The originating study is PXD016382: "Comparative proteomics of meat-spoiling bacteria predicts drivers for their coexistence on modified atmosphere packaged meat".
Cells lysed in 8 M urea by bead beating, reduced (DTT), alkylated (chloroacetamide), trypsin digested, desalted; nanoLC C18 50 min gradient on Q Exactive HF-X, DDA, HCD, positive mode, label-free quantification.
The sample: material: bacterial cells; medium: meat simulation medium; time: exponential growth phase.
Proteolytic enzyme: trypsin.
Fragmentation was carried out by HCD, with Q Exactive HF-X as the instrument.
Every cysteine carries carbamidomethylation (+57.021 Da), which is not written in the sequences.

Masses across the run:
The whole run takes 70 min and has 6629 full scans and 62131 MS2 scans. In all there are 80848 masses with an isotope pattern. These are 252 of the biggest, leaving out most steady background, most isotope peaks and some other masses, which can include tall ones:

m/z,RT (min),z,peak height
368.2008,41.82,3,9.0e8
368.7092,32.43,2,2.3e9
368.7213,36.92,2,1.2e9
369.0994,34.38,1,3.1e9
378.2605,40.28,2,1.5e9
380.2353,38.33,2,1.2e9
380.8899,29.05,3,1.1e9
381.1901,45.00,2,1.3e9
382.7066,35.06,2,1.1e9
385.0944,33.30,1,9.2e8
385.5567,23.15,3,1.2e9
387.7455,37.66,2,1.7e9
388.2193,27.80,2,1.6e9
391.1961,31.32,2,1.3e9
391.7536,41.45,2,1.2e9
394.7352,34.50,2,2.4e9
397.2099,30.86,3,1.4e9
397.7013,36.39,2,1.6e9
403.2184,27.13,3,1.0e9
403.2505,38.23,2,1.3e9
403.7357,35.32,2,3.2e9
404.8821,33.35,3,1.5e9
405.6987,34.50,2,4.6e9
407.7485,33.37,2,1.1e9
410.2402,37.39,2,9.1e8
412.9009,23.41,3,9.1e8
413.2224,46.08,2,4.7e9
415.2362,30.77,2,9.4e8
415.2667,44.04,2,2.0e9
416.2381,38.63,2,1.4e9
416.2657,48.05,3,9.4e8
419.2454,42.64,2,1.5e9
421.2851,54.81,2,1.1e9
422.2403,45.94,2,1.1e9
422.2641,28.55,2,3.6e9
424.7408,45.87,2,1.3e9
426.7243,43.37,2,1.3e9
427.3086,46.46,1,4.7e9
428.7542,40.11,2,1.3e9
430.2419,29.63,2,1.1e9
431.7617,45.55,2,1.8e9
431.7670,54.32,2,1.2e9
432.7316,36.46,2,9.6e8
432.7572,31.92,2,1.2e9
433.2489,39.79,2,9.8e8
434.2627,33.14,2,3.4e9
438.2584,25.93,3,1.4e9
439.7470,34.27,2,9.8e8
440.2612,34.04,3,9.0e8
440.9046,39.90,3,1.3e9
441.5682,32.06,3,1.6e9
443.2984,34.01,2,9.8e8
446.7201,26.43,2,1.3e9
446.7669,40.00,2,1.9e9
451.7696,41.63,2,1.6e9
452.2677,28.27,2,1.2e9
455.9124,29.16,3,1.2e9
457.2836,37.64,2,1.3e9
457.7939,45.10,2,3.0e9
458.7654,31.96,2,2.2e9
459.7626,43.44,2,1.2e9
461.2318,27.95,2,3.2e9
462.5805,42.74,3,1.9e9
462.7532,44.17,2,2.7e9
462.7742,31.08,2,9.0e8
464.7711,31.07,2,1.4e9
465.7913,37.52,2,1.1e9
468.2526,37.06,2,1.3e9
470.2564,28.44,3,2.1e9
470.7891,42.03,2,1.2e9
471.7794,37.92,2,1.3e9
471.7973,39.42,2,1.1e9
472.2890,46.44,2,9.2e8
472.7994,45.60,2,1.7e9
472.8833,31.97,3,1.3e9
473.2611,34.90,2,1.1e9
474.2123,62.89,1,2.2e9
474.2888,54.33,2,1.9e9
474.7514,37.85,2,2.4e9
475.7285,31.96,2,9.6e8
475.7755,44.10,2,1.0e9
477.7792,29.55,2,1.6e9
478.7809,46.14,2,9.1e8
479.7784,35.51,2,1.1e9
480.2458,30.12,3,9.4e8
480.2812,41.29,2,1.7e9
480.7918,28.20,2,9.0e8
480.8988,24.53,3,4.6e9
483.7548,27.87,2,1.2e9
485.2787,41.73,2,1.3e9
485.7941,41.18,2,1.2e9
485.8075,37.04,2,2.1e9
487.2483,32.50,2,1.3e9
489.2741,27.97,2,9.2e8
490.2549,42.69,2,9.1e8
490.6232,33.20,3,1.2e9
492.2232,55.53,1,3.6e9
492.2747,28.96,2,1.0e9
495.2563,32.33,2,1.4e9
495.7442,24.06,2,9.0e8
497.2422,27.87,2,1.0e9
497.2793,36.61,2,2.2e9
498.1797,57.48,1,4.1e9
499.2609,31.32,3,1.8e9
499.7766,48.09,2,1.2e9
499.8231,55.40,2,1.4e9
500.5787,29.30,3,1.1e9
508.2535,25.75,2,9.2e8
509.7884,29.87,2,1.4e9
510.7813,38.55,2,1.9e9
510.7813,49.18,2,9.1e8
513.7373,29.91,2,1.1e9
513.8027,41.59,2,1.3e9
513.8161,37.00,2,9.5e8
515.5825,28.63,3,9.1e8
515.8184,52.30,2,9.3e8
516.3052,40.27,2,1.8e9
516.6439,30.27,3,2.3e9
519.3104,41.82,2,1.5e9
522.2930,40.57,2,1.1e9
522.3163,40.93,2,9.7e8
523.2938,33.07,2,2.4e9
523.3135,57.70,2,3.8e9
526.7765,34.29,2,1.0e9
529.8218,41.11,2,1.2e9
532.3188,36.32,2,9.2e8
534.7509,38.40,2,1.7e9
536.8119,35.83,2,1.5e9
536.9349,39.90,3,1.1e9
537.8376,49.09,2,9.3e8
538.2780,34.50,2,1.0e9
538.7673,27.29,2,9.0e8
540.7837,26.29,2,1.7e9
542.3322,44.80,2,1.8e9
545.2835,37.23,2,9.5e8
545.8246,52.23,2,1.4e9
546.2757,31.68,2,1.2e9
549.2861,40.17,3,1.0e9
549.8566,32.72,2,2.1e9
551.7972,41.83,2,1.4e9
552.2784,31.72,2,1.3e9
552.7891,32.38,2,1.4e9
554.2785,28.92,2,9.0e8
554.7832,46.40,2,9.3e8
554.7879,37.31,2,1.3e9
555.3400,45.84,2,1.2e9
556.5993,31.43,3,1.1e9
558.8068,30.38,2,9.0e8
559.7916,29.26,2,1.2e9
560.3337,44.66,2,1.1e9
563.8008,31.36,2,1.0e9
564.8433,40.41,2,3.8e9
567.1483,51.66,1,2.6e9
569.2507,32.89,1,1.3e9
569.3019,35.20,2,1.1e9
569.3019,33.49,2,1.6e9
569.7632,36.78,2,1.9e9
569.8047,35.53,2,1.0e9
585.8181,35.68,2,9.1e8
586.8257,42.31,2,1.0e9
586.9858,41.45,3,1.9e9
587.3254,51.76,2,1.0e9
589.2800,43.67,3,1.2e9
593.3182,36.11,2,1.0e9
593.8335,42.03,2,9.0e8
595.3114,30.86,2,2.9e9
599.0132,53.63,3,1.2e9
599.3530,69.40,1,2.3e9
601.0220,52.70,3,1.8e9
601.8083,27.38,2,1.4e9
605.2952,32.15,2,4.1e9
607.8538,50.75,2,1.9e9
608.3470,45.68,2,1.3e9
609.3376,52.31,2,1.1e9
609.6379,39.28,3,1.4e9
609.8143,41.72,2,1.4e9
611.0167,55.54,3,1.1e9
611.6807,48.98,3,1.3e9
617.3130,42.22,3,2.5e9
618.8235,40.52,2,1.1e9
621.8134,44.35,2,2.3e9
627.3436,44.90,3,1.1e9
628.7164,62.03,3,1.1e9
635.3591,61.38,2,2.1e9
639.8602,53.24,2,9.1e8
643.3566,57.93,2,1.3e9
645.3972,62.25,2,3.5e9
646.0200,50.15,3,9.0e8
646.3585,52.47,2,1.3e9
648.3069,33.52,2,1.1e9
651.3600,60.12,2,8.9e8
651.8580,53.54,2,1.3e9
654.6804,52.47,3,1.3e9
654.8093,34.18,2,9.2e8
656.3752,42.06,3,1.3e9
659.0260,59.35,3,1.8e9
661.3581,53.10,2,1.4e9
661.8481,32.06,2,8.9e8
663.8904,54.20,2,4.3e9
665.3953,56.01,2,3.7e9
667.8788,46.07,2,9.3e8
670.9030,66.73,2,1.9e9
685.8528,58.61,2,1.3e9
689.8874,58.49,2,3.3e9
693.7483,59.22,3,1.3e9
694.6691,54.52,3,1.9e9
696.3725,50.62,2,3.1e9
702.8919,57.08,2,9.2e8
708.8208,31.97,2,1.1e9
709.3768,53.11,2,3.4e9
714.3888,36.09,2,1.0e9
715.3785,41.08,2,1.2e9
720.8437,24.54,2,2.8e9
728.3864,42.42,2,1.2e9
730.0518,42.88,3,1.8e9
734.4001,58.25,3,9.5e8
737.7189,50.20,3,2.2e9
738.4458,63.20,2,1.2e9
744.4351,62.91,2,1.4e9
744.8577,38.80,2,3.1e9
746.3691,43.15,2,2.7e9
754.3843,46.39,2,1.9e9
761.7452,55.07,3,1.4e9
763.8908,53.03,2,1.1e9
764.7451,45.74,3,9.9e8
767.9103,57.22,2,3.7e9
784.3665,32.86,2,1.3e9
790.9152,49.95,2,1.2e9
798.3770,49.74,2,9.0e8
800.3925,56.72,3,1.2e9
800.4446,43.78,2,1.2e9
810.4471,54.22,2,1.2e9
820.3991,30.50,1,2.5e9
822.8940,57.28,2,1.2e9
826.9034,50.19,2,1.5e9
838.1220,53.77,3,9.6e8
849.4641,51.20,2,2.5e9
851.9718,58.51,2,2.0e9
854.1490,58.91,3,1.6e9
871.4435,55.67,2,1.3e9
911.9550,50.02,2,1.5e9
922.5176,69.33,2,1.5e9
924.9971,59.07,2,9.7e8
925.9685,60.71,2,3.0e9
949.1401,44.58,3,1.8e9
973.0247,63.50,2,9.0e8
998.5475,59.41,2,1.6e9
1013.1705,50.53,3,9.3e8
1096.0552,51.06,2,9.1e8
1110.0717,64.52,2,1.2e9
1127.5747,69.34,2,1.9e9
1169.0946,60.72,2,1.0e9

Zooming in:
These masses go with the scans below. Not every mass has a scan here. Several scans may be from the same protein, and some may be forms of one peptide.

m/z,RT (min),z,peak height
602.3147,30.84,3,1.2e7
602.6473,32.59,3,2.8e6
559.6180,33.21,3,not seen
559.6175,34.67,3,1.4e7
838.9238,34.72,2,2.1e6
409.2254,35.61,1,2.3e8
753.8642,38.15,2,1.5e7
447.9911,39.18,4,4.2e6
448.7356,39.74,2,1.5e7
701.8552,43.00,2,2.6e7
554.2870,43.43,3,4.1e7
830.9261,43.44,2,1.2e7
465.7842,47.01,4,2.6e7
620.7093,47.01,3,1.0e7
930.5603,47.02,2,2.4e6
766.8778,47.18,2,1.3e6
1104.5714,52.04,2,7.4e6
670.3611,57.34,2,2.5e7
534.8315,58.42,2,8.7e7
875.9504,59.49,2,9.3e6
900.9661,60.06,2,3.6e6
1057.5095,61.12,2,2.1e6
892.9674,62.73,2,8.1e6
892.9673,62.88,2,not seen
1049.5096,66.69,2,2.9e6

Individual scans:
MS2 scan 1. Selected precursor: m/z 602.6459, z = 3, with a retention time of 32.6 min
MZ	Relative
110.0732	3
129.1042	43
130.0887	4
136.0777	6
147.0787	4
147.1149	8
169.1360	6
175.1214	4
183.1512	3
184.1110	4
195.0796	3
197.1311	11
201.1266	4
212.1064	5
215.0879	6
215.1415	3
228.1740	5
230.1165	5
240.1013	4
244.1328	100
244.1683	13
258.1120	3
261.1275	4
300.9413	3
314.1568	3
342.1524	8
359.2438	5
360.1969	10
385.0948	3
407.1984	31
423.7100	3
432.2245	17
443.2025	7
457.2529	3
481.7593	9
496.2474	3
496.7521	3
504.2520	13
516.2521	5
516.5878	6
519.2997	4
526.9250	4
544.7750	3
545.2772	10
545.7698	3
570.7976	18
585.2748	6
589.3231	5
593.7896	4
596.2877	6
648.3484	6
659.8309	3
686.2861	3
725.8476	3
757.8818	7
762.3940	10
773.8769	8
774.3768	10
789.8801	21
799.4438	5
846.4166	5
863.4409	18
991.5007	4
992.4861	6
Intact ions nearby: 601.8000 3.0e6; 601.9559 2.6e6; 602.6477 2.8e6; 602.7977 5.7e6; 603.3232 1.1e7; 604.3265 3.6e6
Annotated peaks: no ion series assigned
Sequences that fit: no reliable match

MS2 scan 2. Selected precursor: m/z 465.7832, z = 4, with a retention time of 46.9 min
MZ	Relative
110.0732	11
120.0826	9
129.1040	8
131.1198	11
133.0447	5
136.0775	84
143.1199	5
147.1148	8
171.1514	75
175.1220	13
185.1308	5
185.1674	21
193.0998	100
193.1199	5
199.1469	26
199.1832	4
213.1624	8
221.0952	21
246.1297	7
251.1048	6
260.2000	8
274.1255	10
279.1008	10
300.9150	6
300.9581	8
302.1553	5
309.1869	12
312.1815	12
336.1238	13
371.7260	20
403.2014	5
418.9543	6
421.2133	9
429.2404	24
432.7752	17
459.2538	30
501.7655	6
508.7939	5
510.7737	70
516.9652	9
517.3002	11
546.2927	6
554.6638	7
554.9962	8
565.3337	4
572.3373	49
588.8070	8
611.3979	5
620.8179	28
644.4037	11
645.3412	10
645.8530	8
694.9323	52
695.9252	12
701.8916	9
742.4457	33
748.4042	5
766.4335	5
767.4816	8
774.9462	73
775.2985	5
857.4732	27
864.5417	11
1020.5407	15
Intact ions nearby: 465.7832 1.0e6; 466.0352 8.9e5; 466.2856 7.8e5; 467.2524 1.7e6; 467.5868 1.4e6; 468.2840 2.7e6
Annotated peaks:
imm(H)	110.07
y1-H2O	129.10
imm(C(cam))	133.04
y1	147.11
a2	171.15
b2	199.15
y2	260.20
y8++	432.78
y14+++	516.97
y14+++ isotope	517.30
y15+++	554.66
y15+++ isotope	555.00
y5	611.40
y12++	644.40
y13++	694.93
y14-NH3++	766.43
y7	767.48
y14++	774.95
y8	864.54
Sequences that fit:
- VVICTGRPLPGVTHLLK (prob. 0.99)
Source protein: Sugar-phosphatase (yidA, A0AAW9JZ61)

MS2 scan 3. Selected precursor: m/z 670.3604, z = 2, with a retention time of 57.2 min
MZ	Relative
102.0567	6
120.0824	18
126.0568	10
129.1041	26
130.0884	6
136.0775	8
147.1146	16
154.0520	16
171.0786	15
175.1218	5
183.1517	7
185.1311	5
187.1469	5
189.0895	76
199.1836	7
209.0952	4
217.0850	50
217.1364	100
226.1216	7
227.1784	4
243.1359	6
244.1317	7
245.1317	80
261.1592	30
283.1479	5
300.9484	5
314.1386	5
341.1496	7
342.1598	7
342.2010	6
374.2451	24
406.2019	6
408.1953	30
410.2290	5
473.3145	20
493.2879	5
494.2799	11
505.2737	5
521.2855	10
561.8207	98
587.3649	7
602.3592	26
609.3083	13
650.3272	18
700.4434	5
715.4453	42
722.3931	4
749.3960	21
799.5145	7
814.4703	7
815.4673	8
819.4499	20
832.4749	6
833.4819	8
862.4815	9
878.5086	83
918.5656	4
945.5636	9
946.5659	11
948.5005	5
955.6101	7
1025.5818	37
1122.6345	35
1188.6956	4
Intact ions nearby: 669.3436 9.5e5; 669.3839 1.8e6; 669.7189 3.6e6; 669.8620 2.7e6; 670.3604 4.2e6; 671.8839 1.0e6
Annotated peaks:
imm(E)	102.06
imm(F)	120.08
y1-H2O	129.10
y1-NH3	130.09
imm(Y)	136.08
y1	147.11
a2	189.09
b2	217.09
PF-CO internal	217.14
LE internal	243.14
y2-NH3	244.13
PF internal	245.13
y2	261.16
b3	314.14
y3	374.25
YLE internal	406.20
PFY internal	408.20
y4	473.31
YLEV internal	505.27
PFYL internal	521.29
y9++	561.82
y5	602.36
PFYLE internal	650.33
y6	715.45
PFYLEV internal	749.40
y7	878.51
y8	1025.58
y9	1122.63
Sequences that fit:
- SEPFYLEVLNK via the M+1 peak (prob. 0.99)
Source protein: Sugar-phosphatase (yidA, A0AAW9JZ61)

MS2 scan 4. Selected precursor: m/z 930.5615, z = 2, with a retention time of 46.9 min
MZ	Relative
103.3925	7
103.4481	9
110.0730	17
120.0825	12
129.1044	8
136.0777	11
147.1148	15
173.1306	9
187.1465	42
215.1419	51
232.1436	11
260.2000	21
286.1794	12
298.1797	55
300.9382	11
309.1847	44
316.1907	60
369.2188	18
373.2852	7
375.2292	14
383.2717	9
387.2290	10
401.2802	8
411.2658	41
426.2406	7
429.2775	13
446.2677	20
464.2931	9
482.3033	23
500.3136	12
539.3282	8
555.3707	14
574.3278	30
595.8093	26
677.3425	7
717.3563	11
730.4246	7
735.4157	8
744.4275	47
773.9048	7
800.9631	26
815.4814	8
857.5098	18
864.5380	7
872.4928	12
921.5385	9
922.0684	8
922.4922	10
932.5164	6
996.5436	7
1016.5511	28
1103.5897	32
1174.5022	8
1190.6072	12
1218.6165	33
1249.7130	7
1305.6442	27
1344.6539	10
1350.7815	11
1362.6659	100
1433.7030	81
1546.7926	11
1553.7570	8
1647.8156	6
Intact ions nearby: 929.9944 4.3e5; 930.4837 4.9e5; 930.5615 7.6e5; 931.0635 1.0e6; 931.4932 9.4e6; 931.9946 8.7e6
The same neutral mass as scan 2, at another charge and at about the same time. The peaks in common include that scan's y1, y2 and y8.
Annotated peaks:
imm(H)	110.07
y1-H2O	129.10
y1	147.11
y2	260.20
y3	373.29
b14-H2O++	735.42
b14++	744.43
b15++	800.96
b16++	857.51
y8	864.54
b12	1249.71
b13	1350.78
Sequences that fit:
- VVICTGRPLPGVTHLLK (prob. 0.90)
Source protein: Sugar-phosphatase (yidA, A0AAW9JZ61)
Looks chimeric with: TLTIAGSDSSGGAGIQADLK (2+), giving b2 215.14, b3 316.19, y3 375.23, b4 429.28, y4 446.27, b5 500.31, y5 574.33, y9 872.49, y11 1016.55, y12 1103.59, y13 1218.62, y14 1305.64, y15 1362.67, y16 1433.70, y17 1546.79

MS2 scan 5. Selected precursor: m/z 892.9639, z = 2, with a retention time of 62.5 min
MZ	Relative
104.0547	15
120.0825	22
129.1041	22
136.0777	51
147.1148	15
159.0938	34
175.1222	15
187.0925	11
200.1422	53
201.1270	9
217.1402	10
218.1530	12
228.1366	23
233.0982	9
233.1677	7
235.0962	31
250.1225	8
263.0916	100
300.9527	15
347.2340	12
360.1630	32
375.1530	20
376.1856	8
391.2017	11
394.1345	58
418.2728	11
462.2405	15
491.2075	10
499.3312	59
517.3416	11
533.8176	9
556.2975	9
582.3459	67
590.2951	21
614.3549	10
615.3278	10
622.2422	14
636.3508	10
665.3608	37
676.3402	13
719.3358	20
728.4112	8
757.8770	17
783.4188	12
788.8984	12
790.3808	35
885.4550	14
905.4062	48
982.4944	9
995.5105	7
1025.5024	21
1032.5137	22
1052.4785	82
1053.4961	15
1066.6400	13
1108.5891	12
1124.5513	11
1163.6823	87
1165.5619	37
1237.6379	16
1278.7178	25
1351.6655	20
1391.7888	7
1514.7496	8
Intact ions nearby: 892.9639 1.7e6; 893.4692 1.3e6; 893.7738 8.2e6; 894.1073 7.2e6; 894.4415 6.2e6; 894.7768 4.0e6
Annotated peaks:
imm(M)	104.05
y1-H2O	129.10
y1	147.11
y2-H2O	200.14
y2-NH3	201.13
y2	218.15
a2	235.10
b2	263.09
MID internal	360.16
b3	394.13
MMID internal	491.21
y5	499.33
y10++	533.82
y11++	582.35
y6	614.35
b5	622.24
PPEILD internal	665.36
y11	1163.68
y12	1278.72
y13	1391.79
Sequences that fit:
- MMMIDPPEILDPAIAK (prob. 0.99)
Source protein: Sugar-phosphatase (yidA, A0AAW9JZ61)
Looks chimeric with: NIATVHFPDIENYLFDAEQATDR (3+), giving y1 175.12, b2 228.14, y3 391.20, y4 462.24, y5 590.30, b6 636.35, y7 790.38, y8 905.41, b9 995.51, y9 1052.48, b10 1108.59, y10 1165.56, b11 1237.64, b13 1514.75

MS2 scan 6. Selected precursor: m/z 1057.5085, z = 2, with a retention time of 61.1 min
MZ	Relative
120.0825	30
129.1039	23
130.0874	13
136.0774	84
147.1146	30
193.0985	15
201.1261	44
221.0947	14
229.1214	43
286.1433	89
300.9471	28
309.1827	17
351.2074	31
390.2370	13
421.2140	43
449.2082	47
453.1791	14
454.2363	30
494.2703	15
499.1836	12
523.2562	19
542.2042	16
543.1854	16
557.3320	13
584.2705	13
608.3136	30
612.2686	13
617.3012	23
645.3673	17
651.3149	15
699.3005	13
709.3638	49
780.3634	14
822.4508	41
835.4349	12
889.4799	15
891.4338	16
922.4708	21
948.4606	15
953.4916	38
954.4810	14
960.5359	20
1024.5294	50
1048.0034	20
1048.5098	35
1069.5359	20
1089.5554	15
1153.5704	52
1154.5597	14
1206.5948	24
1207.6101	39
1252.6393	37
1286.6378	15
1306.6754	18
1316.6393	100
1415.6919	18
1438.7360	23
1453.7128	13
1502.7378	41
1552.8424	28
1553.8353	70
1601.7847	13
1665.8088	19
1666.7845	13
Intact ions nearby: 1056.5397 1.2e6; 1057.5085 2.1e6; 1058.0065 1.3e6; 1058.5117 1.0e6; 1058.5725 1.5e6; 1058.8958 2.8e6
Annotated peaks:
y1-H2O	129.10
y1-NH3	130.09
imm(Y)	136.08
y1	147.11
GY-CO internal	193.10
a2	201.13
GY internal	221.09
b2	229.12
b3	286.14
a4	421.21
b4	449.21
y4	494.27
y5	608.31
b5	612.27
y6-CH4SO	645.37
b6	699.30
y6	709.36
b7-H2O	780.36
y7	822.45
y8	953.49
y9-CH4SO	960.54
y9	1024.53
precursor-H2O++	1048.51
y10	1153.57
y11-CH4SO	1252.64
y11	1316.64
y13-CH4SO	1438.74
y13	1502.74
y14	1665.81
Sequences that fit:
- DIGYYSVYEAMLTNM(+15.99)SLK (prob. 0.99)
Source protein: Sugar-phosphatase (yidA, A0AAW9JZ61)

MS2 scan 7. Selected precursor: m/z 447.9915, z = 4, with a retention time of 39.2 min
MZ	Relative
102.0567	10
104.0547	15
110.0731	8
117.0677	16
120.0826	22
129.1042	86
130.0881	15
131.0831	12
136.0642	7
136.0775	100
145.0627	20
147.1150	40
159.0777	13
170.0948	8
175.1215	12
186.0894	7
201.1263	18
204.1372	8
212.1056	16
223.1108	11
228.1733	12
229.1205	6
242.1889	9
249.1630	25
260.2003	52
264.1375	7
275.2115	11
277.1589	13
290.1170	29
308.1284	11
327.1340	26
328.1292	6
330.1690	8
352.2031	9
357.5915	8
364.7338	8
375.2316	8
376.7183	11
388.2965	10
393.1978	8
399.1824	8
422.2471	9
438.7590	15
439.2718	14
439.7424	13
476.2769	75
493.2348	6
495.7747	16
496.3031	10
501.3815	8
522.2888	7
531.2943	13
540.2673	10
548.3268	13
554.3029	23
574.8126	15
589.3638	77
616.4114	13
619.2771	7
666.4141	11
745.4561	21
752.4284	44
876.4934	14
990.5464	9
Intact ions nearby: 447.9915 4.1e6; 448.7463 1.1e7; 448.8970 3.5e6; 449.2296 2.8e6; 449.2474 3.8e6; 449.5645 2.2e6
Annotated peaks:
imm(E)	102.06
imm(M)	104.05
y1-H2O	129.10
y1-NH3	130.09
y1	147.12
b2	228.17
y2	275.21
PND internal	327.13
y3	388.30
b4-NH3	422.25
b4	439.27
y8++	495.77
y4	501.38
y9-H2O++	522.29
y9++	531.29
b5	554.30
y10++	574.81
y5	616.41
y6	745.46
y7	876.49
y8	990.55
Sequences that fit:
- KVPNDSSANMEDILKK (prob. 0.99)
Source protein: PTS system mannose-specific EIIAB component (RAK27_14615, A0AAW9JTM5)
Looks chimeric with: TLHPVPCFAM(+15.99)R (3+), giving y1 175.12, b3 352.20, y3 393.20, y4 540.27, b5 548.33

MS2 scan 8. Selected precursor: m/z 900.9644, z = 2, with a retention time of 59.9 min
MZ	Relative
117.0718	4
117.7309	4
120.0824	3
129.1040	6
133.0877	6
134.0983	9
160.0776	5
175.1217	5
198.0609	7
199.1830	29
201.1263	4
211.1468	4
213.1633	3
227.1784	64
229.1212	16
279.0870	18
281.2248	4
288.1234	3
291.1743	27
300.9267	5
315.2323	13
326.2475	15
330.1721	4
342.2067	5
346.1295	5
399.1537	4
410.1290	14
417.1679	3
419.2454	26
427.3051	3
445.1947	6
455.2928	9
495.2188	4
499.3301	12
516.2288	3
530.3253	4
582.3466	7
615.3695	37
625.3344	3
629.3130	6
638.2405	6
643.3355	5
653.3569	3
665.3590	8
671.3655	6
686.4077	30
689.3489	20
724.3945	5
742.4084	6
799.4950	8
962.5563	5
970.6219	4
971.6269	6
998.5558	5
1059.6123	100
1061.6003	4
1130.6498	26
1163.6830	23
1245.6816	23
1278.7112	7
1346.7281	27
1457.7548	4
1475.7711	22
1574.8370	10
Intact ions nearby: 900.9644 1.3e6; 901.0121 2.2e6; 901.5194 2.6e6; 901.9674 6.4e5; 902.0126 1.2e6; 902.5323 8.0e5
Relative to scan 5, the neutral mass is about 16.00 Da heavier. Recurring here: that scan's y5, y11, y11++ and y12. Moved by the same mass: scan 5's b2 to 279.09, b3 to 410.13, b5 to 638.24.
Annotated peaks:
y1-H2O	129.10
y2-NH3	201.13
b2	279.09
b3-CH4SO	346.13
b3	410.13
y5	499.33
y11++	582.35
b5	638.24
y11	1163.68
y12	1278.71
Sequences that fit:
- MM(+15.99)MIDPPEILDPAIAK (prob. 0.55)
- M(+15.99)MMIDPPEILDPAIAK (prob. 0.30)
The fragments leave the site open.
Source protein: Sugar-phosphatase (yidA, A0AAW9JZ61)
Looks chimeric with: LLVETDAPYLAPVPFR (2+), giving y1 175.12, b2 227.18, b3 326.25, y3 419.25, b4 455.29, y5 615.37, b6 671.37, y6 686.41, b7 742.41, y7 799.50, y8 962.56, y9 1059.61, y10 1130.65, y11 1245.68, y12 1346.73, y13 1475.77, y14 1574.84

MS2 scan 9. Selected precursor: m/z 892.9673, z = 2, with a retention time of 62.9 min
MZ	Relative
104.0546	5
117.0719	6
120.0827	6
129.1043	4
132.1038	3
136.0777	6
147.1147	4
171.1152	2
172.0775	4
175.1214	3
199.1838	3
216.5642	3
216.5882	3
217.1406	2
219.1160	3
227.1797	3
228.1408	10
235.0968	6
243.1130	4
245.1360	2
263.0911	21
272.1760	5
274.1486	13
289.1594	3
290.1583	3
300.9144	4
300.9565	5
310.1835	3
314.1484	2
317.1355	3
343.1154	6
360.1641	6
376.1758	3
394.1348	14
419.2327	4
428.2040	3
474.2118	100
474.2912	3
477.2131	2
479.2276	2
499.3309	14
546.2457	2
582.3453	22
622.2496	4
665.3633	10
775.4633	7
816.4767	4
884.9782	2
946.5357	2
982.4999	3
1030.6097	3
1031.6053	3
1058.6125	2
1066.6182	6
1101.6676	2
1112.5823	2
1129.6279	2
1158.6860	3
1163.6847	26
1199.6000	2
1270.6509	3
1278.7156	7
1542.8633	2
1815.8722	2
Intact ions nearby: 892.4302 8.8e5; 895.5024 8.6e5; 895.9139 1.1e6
Same precursor as scan 5 and at about the same time. Shared peaks include that scan's b2, b3, b5, y1, y5, y11, y11++ and y12.
Annotated peaks:
imm(M)	104.05
y1-H2O	129.10
y1	147.11
a2	235.10
b2	263.09
MID internal	360.16
MMI internal	376.18
b3	394.13
y5	499.33
y11++	582.35
b5	622.25
PPEILD internal	665.36
y11	1163.68
y12	1278.72
Sequences that fit:
- MMMIDPPEILDPAIAK (prob. 0.90)
Source protein: Sugar-phosphatase (yidA, A0AAW9JZ61)

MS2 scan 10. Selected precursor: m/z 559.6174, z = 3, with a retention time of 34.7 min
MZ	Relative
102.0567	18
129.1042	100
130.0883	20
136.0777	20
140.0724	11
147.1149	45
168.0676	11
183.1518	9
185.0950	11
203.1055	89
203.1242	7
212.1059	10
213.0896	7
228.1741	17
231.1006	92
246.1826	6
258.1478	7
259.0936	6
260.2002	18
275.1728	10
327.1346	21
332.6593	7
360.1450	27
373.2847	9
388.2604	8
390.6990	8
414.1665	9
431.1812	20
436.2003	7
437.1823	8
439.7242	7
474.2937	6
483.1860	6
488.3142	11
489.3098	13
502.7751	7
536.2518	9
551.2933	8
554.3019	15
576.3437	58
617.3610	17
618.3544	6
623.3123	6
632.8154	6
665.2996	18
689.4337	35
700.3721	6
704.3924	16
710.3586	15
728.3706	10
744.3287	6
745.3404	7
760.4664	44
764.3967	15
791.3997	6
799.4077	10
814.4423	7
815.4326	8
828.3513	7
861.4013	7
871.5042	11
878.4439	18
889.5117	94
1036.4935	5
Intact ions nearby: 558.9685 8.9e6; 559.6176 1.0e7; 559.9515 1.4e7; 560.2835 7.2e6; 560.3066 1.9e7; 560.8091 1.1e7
Against scan 7, this peptide measures about 112.11 Da lighter. Shared peaks include that scan's b2, b5 and y1. Shifted by that mass, divided by the ion's charge: that scan's y7 to 764.40 (y6 here), y8 to 878.44 (y7 here), y8++ to 439.72 (y7++ here).
Annotated peaks:
imm(E)	102.06
y1-H2O	129.10
y1-NH3	130.09
y1	147.11
b2	228.17
y2	260.20
PND internal	327.13
y3	373.28
PNDS internal	414.17
y7++	439.72
y4	488.31
b5	554.30
y5	617.36
a7	700.37
b7-H2O	710.36
b7	728.37
y6	764.40
b8	799.41
y7-CH4SO	814.44
y7	878.44
Sequences that fit:
- KVPNDSSANM(+15.99)EDILK (prob. 0.99)
Source protein: PTS system mannose-specific EIIAB component (RAK27_14615, A0AAW9JTM5)
Looks chimeric with: TEEAISTLQK (2+), giving b2 231.10, y2 275.17, b3 360.15, y3 388.26, b4 431.18, y4 489.31, y5 576.34, y6 689.43, y7 760.47, y8 889.51

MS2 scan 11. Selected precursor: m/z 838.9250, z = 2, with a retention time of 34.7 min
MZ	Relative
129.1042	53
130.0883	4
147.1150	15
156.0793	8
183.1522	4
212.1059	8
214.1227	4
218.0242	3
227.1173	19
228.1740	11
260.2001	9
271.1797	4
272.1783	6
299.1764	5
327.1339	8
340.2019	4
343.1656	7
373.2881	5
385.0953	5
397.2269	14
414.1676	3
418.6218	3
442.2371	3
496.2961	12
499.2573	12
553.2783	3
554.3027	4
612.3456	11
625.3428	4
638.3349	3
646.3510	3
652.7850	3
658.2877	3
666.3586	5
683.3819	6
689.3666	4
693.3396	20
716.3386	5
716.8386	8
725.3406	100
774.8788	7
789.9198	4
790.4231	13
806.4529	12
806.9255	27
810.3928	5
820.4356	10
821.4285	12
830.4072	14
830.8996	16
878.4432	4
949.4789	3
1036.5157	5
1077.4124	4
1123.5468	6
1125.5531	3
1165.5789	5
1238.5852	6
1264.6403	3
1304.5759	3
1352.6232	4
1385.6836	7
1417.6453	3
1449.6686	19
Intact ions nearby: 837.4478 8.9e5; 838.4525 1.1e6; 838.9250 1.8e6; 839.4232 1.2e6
Same neutral mass as scan 10, in a different charge state and at about the same time. Recurring here: scan 10's b2, b5, y1, y2, y3 and y7.
Annotated peaks:
y1-H2O	129.10
y1-NH3	130.09
y1	147.12
b2	228.17
y2	260.20
PND internal	327.13
y3	373.29
PNDS internal	414.17
y10-H2O++	553.28
b5	554.30
b12++	652.79
y13-CH4SO++	693.34
y13-H2O++	716.34
y13-H2O++ isotope	716.84
y13++	725.34
y14++	774.88
precursor-CH4SO++	806.93
precursor-NH3++	830.41
y7	878.44
y8	949.48
y9	1036.52
y10	1123.55
y11	1238.59
b12	1304.58
y12	1352.62
y13-CH4SO	1385.68
b13	1417.65
y13	1449.67
Sequences that fit:
- KVPNDSSANM(+15.99)EDILK (prob. 0.99)
Source protein: PTS system mannose-specific EIIAB component (RAK27_14615, A0AAW9JTM5)

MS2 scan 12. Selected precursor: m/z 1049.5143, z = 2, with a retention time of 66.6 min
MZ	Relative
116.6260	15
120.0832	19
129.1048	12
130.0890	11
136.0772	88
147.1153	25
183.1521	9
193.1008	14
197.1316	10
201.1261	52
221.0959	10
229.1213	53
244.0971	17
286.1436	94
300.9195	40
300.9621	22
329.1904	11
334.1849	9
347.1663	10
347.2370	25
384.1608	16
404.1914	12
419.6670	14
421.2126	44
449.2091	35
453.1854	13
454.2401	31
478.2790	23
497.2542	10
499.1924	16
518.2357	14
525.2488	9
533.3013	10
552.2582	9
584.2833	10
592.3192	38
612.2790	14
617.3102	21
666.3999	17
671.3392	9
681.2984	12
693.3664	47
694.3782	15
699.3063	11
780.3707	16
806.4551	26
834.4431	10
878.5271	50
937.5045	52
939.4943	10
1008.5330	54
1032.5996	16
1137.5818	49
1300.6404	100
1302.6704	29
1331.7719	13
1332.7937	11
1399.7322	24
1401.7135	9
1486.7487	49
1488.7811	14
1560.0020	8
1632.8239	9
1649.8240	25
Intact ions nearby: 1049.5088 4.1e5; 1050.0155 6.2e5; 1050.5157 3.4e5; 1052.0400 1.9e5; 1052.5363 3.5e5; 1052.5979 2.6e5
Against scan 6, this peptide measures about 15.99 Da lighter. The peaks in common include scan 6's b2, b3, b4, b5, b6 and y1. Moved by the same mass: scan 6's y4 to 478.28, y5 to 592.32, y6 to 693.37, y7 to 806.46, y8 to 937.50.
Annotated peaks:
y1-H2O	129.10
y1-NH3	130.09
imm(Y)	136.08
y1	147.12
GY-CO internal	193.10
a2	201.13
GY internal	221.10
b2	229.12
b3	286.14
y3	347.24
GYY internal	384.16
a4	421.21
b4	449.21
y4	478.28
a5	584.28
y5	592.32
b5	612.28
b6-H2O	681.30
y6	693.37
b6	699.31
b7-H2O	780.37
y7	806.46
y8	937.50
y9	1008.53
y10	1137.58
y11	1300.64
y12	1399.73
y13	1486.75
y14	1649.82
Sequences that fit:
- DIGYYSVYEAMLTNMSLK (prob. 0.99)
Source protein: Sugar-phosphatase (yidA, A0AAW9JZ61)

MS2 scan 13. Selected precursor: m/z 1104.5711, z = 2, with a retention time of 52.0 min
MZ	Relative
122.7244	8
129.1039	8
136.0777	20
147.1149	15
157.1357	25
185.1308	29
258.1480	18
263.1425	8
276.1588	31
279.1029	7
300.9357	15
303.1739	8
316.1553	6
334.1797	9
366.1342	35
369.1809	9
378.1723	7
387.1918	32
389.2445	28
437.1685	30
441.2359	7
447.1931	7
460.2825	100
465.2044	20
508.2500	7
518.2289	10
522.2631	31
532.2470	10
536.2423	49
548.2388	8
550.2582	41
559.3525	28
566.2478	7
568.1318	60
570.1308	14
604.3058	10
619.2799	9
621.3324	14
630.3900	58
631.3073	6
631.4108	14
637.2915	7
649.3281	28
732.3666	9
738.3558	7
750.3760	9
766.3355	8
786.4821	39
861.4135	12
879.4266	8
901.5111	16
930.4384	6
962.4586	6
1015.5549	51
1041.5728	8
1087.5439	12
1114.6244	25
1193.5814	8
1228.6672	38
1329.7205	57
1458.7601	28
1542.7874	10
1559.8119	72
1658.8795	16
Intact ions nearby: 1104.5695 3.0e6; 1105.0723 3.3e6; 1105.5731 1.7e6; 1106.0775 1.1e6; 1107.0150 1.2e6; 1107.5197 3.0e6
Annotated peaks:
y1-H2O	129.10
imm(Y)	136.08
y1	147.11
a2	157.14
b2	185.13
y2-H2O	258.15
YV internal	263.14
y2	276.16
DY internal	279.10
ISD internal	316.16
SDY internal	366.13
b4-H2O	369.18
DYV internal	378.17
b4	387.19
y3	389.24
y4	460.28
SDYV internal	465.20
a5	522.26
b5-H2O	532.25
b5	550.26
y5	559.35
a6	621.33
y6	630.39
b6	649.33
b7-H2O	732.37
b7	750.38
y8	786.48
b8-H2O	861.41
b8	879.43
y9	901.51
b9-H2O	962.46
y10	1015.55
y11	1114.62
b11	1193.58
y12	1228.67
y13	1329.72
y14	1458.76
y15-NH3	1542.79
y15	1559.81
y16	1658.88
Sequences that fit:
- AISDYVTETNVNDGVAVAIEK (prob. 0.99)
Source protein: Sugar-phosphatase (yidA, A0AAW9JZ61)

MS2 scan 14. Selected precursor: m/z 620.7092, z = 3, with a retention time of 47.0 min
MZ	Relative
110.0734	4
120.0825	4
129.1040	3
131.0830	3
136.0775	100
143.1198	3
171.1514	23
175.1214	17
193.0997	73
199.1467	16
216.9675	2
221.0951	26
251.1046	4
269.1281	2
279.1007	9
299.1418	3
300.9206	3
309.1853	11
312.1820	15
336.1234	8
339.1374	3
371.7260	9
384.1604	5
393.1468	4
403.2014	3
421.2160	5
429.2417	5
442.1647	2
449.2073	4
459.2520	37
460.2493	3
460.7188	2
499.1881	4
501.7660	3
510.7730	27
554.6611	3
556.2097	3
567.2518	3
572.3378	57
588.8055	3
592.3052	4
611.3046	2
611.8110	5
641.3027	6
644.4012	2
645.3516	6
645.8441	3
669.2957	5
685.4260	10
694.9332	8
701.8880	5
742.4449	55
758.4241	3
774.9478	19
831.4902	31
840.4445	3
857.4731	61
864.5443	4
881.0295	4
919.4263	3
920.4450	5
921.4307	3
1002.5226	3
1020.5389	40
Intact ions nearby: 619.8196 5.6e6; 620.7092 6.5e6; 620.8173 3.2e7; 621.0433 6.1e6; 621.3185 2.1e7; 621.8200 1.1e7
Same neutral mass as scan 2, at another charge and at about the same time. Shared peaks include scan 2's b2, y8, y12++, y13++, y14++ and y15+++.
Annotated peaks:
imm(H)	110.07
y1-H2O	129.10
a2	171.15
b2	199.15
y15+++	554.66
y12++	644.40
y13++	694.93
y14++	774.95
y15++	831.49
y8	864.54
y16++	881.03
Sequences that fit:
- VVICTGRPLPGVTHLLK (prob. 0.90)
Source protein: Sugar-phosphatase (yidA, A0AAW9JZ61)
Looks chimeric with: GYYDGIIFHR (2+), giving y1 175.12, b2 221.10, y2 312.18, b3 384.16, y3 459.25, b4 499.19, b5 556.21, y4 572.34, b6 669.30, y5 685.43, y6 742.44, y7 857.47, y8 1020.54

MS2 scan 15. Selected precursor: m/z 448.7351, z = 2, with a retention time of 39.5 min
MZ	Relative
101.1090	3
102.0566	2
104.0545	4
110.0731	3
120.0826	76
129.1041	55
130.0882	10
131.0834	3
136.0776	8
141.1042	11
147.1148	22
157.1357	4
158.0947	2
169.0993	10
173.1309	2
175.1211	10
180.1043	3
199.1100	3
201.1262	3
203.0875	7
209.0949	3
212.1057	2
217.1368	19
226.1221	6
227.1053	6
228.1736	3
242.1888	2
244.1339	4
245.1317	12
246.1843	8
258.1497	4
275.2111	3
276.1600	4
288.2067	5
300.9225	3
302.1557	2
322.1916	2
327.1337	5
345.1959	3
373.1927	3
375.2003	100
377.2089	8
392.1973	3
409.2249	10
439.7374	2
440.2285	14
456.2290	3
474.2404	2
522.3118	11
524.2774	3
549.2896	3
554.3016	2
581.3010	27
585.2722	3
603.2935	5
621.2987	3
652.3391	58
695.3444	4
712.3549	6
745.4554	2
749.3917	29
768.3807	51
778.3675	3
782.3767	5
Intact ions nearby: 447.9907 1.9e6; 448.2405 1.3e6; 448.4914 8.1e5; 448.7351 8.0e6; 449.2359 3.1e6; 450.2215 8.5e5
Annotated peaks:
imm(K)	101.11
imm(E)	102.06
imm(F)	120.08
y1-H2O	129.10
y1-NH3	130.09
PA-CO internal	141.10
y1	147.11
PA internal	169.10
a2	217.14
PAG internal	226.12
b2	245.13
y2-H2O	258.15
y2	276.16
a4	345.20
b4	373.19
y7++	375.20
y3	377.21
PAGFT internal	474.24
y4	524.28
y5	581.30
y6	652.34
y7	749.39
Sequences that fit:
- FPAGFTEK (prob. 0.99)
Source protein: Sugar-phosphatase (yidA, A0AAW9JZ61)

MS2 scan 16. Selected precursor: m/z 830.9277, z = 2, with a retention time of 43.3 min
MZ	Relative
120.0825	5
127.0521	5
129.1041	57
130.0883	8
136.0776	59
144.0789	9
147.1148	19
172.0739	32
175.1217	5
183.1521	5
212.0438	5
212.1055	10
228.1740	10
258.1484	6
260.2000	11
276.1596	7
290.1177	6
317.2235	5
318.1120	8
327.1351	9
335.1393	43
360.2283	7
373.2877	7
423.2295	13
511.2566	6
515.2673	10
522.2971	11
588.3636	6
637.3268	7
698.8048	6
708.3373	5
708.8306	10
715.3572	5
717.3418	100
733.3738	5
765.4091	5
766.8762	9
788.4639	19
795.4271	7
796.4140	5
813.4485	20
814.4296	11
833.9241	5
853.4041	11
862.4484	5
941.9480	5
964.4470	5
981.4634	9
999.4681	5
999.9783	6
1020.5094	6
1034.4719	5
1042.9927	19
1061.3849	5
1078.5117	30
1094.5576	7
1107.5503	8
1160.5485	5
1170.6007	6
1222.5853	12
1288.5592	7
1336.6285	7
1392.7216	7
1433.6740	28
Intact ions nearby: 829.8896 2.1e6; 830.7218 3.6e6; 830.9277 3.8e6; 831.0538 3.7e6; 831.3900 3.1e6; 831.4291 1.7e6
Relative to scan 10, this peptide measures about 15.99 Da lighter. The peaks in common include scan 10's b2, y1, y2 and y3. Shifted by that mass: scan 10's y7 to 862.45.
Annotated peaks:
y1-H2O	129.10
y1-NH3	130.09
y1	147.11
b2	228.17
y2	260.20
PND internal	327.14
y3	373.29
y13-H2O++	708.34
y13-NH3++	708.83
y13++	717.34
y14++	766.88
y7	862.45
y9	1020.51
y10	1107.55
y11	1222.59
b12	1288.56
y12	1336.63
y13	1433.67
Sequences that fit:
- KVPNDSSANMEDILK (prob. 0.99)
Source protein: PTS system mannose-specific EIIAB component (RAK27_14615, A0AAW9JTM5)

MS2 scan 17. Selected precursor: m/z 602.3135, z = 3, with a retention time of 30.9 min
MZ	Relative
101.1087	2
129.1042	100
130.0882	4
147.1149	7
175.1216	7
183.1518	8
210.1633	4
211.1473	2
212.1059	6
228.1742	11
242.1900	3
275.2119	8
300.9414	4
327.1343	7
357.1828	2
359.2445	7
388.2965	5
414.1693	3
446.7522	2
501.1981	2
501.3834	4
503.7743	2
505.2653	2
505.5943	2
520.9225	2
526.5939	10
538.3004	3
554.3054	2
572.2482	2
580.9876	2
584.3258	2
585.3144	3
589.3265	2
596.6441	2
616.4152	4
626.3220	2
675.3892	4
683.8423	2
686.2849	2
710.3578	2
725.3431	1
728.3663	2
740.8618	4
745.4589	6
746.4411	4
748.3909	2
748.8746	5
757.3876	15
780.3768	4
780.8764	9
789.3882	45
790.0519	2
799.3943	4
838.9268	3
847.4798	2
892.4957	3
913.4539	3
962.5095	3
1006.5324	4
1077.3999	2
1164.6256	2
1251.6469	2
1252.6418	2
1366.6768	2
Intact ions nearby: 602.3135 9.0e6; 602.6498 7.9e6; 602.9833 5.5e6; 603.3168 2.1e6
Relative to scan 7, the neutral mass is about 15.98 Da heavier. Shared peaks include scan 7's b2, b5, y1, y2, y3, y4, y5 and y6. Shifted by that mass, divided by the ion's charge: scan 7's y7 to 892.50, y8 to 1006.53, y8++ to 503.77.
Annotated peaks:
a1	101.11
y1-H2O	129.10
y1-NH3	130.09
y1	147.11
b2-H2O	210.16
b2-NH3	211.15
b2	228.17
y2	275.21
PND internal	327.13
y3	388.30
PNDS internal	414.17
y7++	446.75
PNDSS internal	501.20
y4	501.38
y8++	503.77
y14+++	526.59
b5	554.31
precursor-CH4SO+++	580.99
precursor-NH3+++	596.64
y5	616.42
y11++	626.32
y12++	683.84
b7-H2O	710.36
b7	728.37
y13++	740.86
y6	745.46
y14-CH4SO++	757.39
y14-H2O++	780.38
y14-NH3++	780.88
y14++	789.39
b8	799.39
y15++	838.93
y7	892.50
b9	913.45
y8	1006.53
y10	1164.63
y11	1251.65
y11 isotope	1252.64
y12	1366.68
Sequences that fit:
- KVPNDSSANM(+15.99)EDILKK (prob. 0.90)
Source protein: PTS system mannose-specific EIIAB component (RAK27_14615, A0AAW9JTM5)
Looks chimeric with: GALDTAGVTDRK (2+), giving b4 357.18, y6 675.39, y8 847.48, y9 962.51

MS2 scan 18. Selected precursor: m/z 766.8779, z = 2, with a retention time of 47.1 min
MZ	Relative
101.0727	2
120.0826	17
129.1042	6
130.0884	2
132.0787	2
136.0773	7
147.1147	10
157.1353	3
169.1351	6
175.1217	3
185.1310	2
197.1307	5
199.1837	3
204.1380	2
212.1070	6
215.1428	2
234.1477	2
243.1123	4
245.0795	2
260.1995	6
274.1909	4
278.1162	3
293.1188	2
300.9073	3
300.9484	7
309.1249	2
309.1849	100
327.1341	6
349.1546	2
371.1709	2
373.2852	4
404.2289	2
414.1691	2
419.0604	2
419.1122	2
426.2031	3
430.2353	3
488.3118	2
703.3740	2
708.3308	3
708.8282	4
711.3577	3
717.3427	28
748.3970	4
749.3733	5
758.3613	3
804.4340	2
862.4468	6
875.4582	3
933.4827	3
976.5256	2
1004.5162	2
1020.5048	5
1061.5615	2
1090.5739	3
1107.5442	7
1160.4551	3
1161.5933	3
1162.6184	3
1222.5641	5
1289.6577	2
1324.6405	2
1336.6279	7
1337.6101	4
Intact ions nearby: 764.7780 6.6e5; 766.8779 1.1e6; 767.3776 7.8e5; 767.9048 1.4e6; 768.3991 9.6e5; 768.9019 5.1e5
Against scan 16, this peptide measures about 128.10 Da lighter. Recurring here: that scan's y2, y3, y7, y9, y10, y11, y12 and y13++. Moved by the same mass: scan 16's b12 to 1160.46 (b11 here).
Annotated peaks:
y1-H2O	129.10
y1-NH3	130.09
y1	147.11
a2	169.14
b2	197.13
y2	260.20
PND internal	327.13
y3	373.29
PNDS internal	414.17
b4	426.20
y4	488.31
y13-H2O++	708.33
y13-NH3++	708.83
y13++	717.34
y6	748.40
precursor-NH3++	758.36
y7	862.45
y8	933.48
y9	1020.50
y10	1107.54
b11	1160.46
y11	1222.56
y12	1336.63
Sequences that fit:
- VPNDSSANMEDILK (prob. 0.99)
Source protein: PTS system mannose-specific EIIAB component (RAK27_14615, A0AAW9JTM5)
Looks chimeric with: NQQADILMVDTAGR (2+), giving y1 175.12, b2 243.11, b3 371.17, y4 404.23, y7 749.37, y10 1090.57, y12 1289.66

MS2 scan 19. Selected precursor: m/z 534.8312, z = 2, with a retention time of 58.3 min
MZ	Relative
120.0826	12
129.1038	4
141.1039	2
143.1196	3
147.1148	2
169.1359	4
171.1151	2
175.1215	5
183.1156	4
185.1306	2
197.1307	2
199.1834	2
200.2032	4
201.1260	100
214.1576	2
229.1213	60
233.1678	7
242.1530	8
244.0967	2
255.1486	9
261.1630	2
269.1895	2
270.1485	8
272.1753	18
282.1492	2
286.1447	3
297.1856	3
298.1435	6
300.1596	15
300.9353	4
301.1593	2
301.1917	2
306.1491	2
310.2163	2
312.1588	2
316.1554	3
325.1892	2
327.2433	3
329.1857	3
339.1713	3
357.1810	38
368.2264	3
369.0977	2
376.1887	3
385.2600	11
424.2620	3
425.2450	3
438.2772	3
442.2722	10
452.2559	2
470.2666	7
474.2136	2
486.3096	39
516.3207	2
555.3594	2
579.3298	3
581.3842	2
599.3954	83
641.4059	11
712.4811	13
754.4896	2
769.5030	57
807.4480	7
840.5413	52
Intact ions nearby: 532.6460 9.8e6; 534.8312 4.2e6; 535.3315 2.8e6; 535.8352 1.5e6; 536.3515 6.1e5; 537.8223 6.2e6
Annotated peaks:
GI-CO internal	143.12
GI internal	171.12
y1	175.12
LA internal	185.13
a2	201.13
b2	229.12
LAG internal	242.15
y2-NH3	255.15
y2	272.18
b3-H2O	282.15
b3	300.16
a4	329.19
b4-H2O	339.17
b4	357.18
y3	385.26
a5	442.27
b5-H2O	452.26
b5	470.27
y4	486.31
y5-H2O	581.38
y5	599.40
y6	712.48
y7	769.50
y8	840.54
Sequences that fit:
- DLAGILTIPR (prob. 0.99)
Source protein: Sugar-phosphatase (yidA, A0AAW9JZ61)

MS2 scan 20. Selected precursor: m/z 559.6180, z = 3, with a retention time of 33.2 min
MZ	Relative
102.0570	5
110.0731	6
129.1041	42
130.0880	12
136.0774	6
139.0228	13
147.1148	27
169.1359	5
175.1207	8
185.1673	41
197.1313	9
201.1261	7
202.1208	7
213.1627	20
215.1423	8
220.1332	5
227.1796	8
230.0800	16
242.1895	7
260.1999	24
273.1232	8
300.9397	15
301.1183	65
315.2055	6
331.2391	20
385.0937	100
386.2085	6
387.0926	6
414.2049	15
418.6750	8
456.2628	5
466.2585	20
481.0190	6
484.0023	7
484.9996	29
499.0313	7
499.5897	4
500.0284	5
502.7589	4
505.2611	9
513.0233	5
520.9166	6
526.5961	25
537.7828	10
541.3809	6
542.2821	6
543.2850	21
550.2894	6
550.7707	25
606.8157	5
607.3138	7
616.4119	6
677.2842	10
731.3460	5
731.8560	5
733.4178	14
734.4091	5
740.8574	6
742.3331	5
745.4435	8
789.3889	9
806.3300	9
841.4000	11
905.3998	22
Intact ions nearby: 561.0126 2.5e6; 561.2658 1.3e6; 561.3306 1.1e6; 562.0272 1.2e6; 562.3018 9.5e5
Relative to scan 17, the neutral mass is about 128.09 Da lighter. The peaks in common include that scan's y1, y5, y13++, y14++ and y14+++.
Annotated peaks:
imm(E)	102.06
y1-H2O	129.10
y1-NH3	130.09
y1	147.11
a2	169.14
b2	197.13
y14+++	526.60
y5	616.41
y13-H2O++	731.86
y13++	740.86
y14++	789.39
Sequences that fit:
- VPNDSSANM(+15.99)EDILKK (prob. 0.85)
- something else (prob. 0.15)
Source protein: PTS system mannose-specific EIIAB component (RAK27_14615, A0AAW9JTM5)

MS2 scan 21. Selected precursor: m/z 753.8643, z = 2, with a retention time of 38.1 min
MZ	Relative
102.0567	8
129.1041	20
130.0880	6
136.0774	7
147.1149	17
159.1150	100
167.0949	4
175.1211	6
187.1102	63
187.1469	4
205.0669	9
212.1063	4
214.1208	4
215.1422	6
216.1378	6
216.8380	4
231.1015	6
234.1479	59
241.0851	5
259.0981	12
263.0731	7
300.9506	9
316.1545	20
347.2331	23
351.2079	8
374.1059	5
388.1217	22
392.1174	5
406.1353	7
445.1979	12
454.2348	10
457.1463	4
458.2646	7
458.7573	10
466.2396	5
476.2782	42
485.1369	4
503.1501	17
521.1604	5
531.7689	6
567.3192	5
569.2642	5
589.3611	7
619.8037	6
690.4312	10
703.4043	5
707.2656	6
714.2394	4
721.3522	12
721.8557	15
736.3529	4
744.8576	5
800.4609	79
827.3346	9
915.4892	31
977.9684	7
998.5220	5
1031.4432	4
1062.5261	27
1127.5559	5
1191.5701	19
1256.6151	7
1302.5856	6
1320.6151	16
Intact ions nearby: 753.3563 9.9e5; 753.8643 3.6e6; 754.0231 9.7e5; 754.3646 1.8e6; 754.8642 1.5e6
Annotated peaks:
imm(E)	102.06
y1-H2O	129.10
y1-NH3	130.09
y1	147.11
a2	159.12
b2	187.11
PN internal	212.11
y2-H2O	216.14
EE-CO internal	231.10
y2	234.15
EE-H2O internal	241.09
EE internal	259.10
M(+15.99)D internal	263.07
b3	316.15
y3	347.23
EM(+15.99)D-H2O internal	374.11
EEM(+15.99)-H2O internal	388.12
EM(+15.99)D internal	392.12
EEM(+15.99) internal	406.14
b4	445.20
PNIE internal	454.23
y4-H2O	458.26
y4	476.28
EEM(+15.99)D internal	521.16
y9++	531.77
PNIEI internal	567.32
y5	589.36
y6	703.40
b6	707.27
precursor-H2O++	744.86
y7	800.46
y8	915.49
y9-CH4SO	998.52
b9	1031.44
y9	1062.53
y10	1191.57
y11-CH4SO	1256.62
y11	1320.62
Sequences that fit:
- SVEEM(+15.99)DPNIEISK (prob. 0.99)
Source protein: Sugar-phosphatase (yidA, A0AAW9JZ61)

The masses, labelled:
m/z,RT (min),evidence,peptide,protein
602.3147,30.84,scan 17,KVPNDSSANM(+15.99)EDILKK,PTS system mannose-specific EIIAB component (A0AAW9JTM5)
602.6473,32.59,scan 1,unassigned,-
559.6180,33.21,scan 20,VPNDSSANM(+15.99)EDILKK,PTS system mannose-specific EIIAB component (A0AAW9JTM5)
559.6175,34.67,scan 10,KVPNDSSANM(+15.99)EDILK,PTS system mannose-specific EIIAB component (A0AAW9JTM5)
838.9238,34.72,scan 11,KVPNDSSANM(+15.99)EDILK,PTS system mannose-specific EIIAB component (A0AAW9JTM5)
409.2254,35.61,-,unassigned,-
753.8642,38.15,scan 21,SVEEM(+15.99)DPNIEISK,yidA
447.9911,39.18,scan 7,KVPNDSSANMEDILKK,PTS system mannose-specific EIIAB component (A0AAW9JTM5)
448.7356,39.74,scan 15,FPAGFTEK,yidA
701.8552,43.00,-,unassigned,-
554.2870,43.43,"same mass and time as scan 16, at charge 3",KVPNDSSANMEDILK,PTS system mannose-specific EIIAB component (A0AAW9JTM5)
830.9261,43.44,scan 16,KVPNDSSANMEDILK,PTS system mannose-specific EIIAB component (A0AAW9JTM5)
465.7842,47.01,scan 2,VVICTGRPLPGVTHLLK,yidA
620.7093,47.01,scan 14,VVICTGRPLPGVTHLLK,yidA
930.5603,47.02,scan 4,VVICTGRPLPGVTHLLK,yidA
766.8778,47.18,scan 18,VPNDSSANMEDILK,PTS system mannose-specific EIIAB component (A0AAW9JTM5)
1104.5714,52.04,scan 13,AISDYVTETNVNDGVAVAIEK,yidA
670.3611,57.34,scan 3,SEPFYLEVLNK via the M+1 peak,yidA
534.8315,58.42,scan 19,DLAGILTIPR,yidA
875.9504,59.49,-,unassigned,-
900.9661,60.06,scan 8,MM(+15.99)MIDPPEILDPAIAK (site uncertain),yidA
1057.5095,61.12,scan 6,DIGYYSVYEAMLTNM(+15.99)SLK,yidA
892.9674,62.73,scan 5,MMMIDPPEILDPAIAK,yidA
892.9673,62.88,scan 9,MMMIDPPEILDPAIAK,yidA
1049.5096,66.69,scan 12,DIGYYSVYEAMLTNMSLK,yidA

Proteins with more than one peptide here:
- Scans 2, 3, 4, 5, 6, 8, 9, 12, 13, 14, 15, 19 and 21: 8 peptides of Sugar-phosphatase (yidA, A0AAW9JZ61). These scans cover residues 39-55, 121-138, 141-177, 183-193, 203-212 and 246-266 of its 269 residues.
- Scans 7, 10, 11, 16, 17, 18 and 20: 4 peptides of PTS system mannose-specific EIIAB component (RAK27_14615, A0AAW9JTM5). These scans cover residues 307-322 of its 330 residues.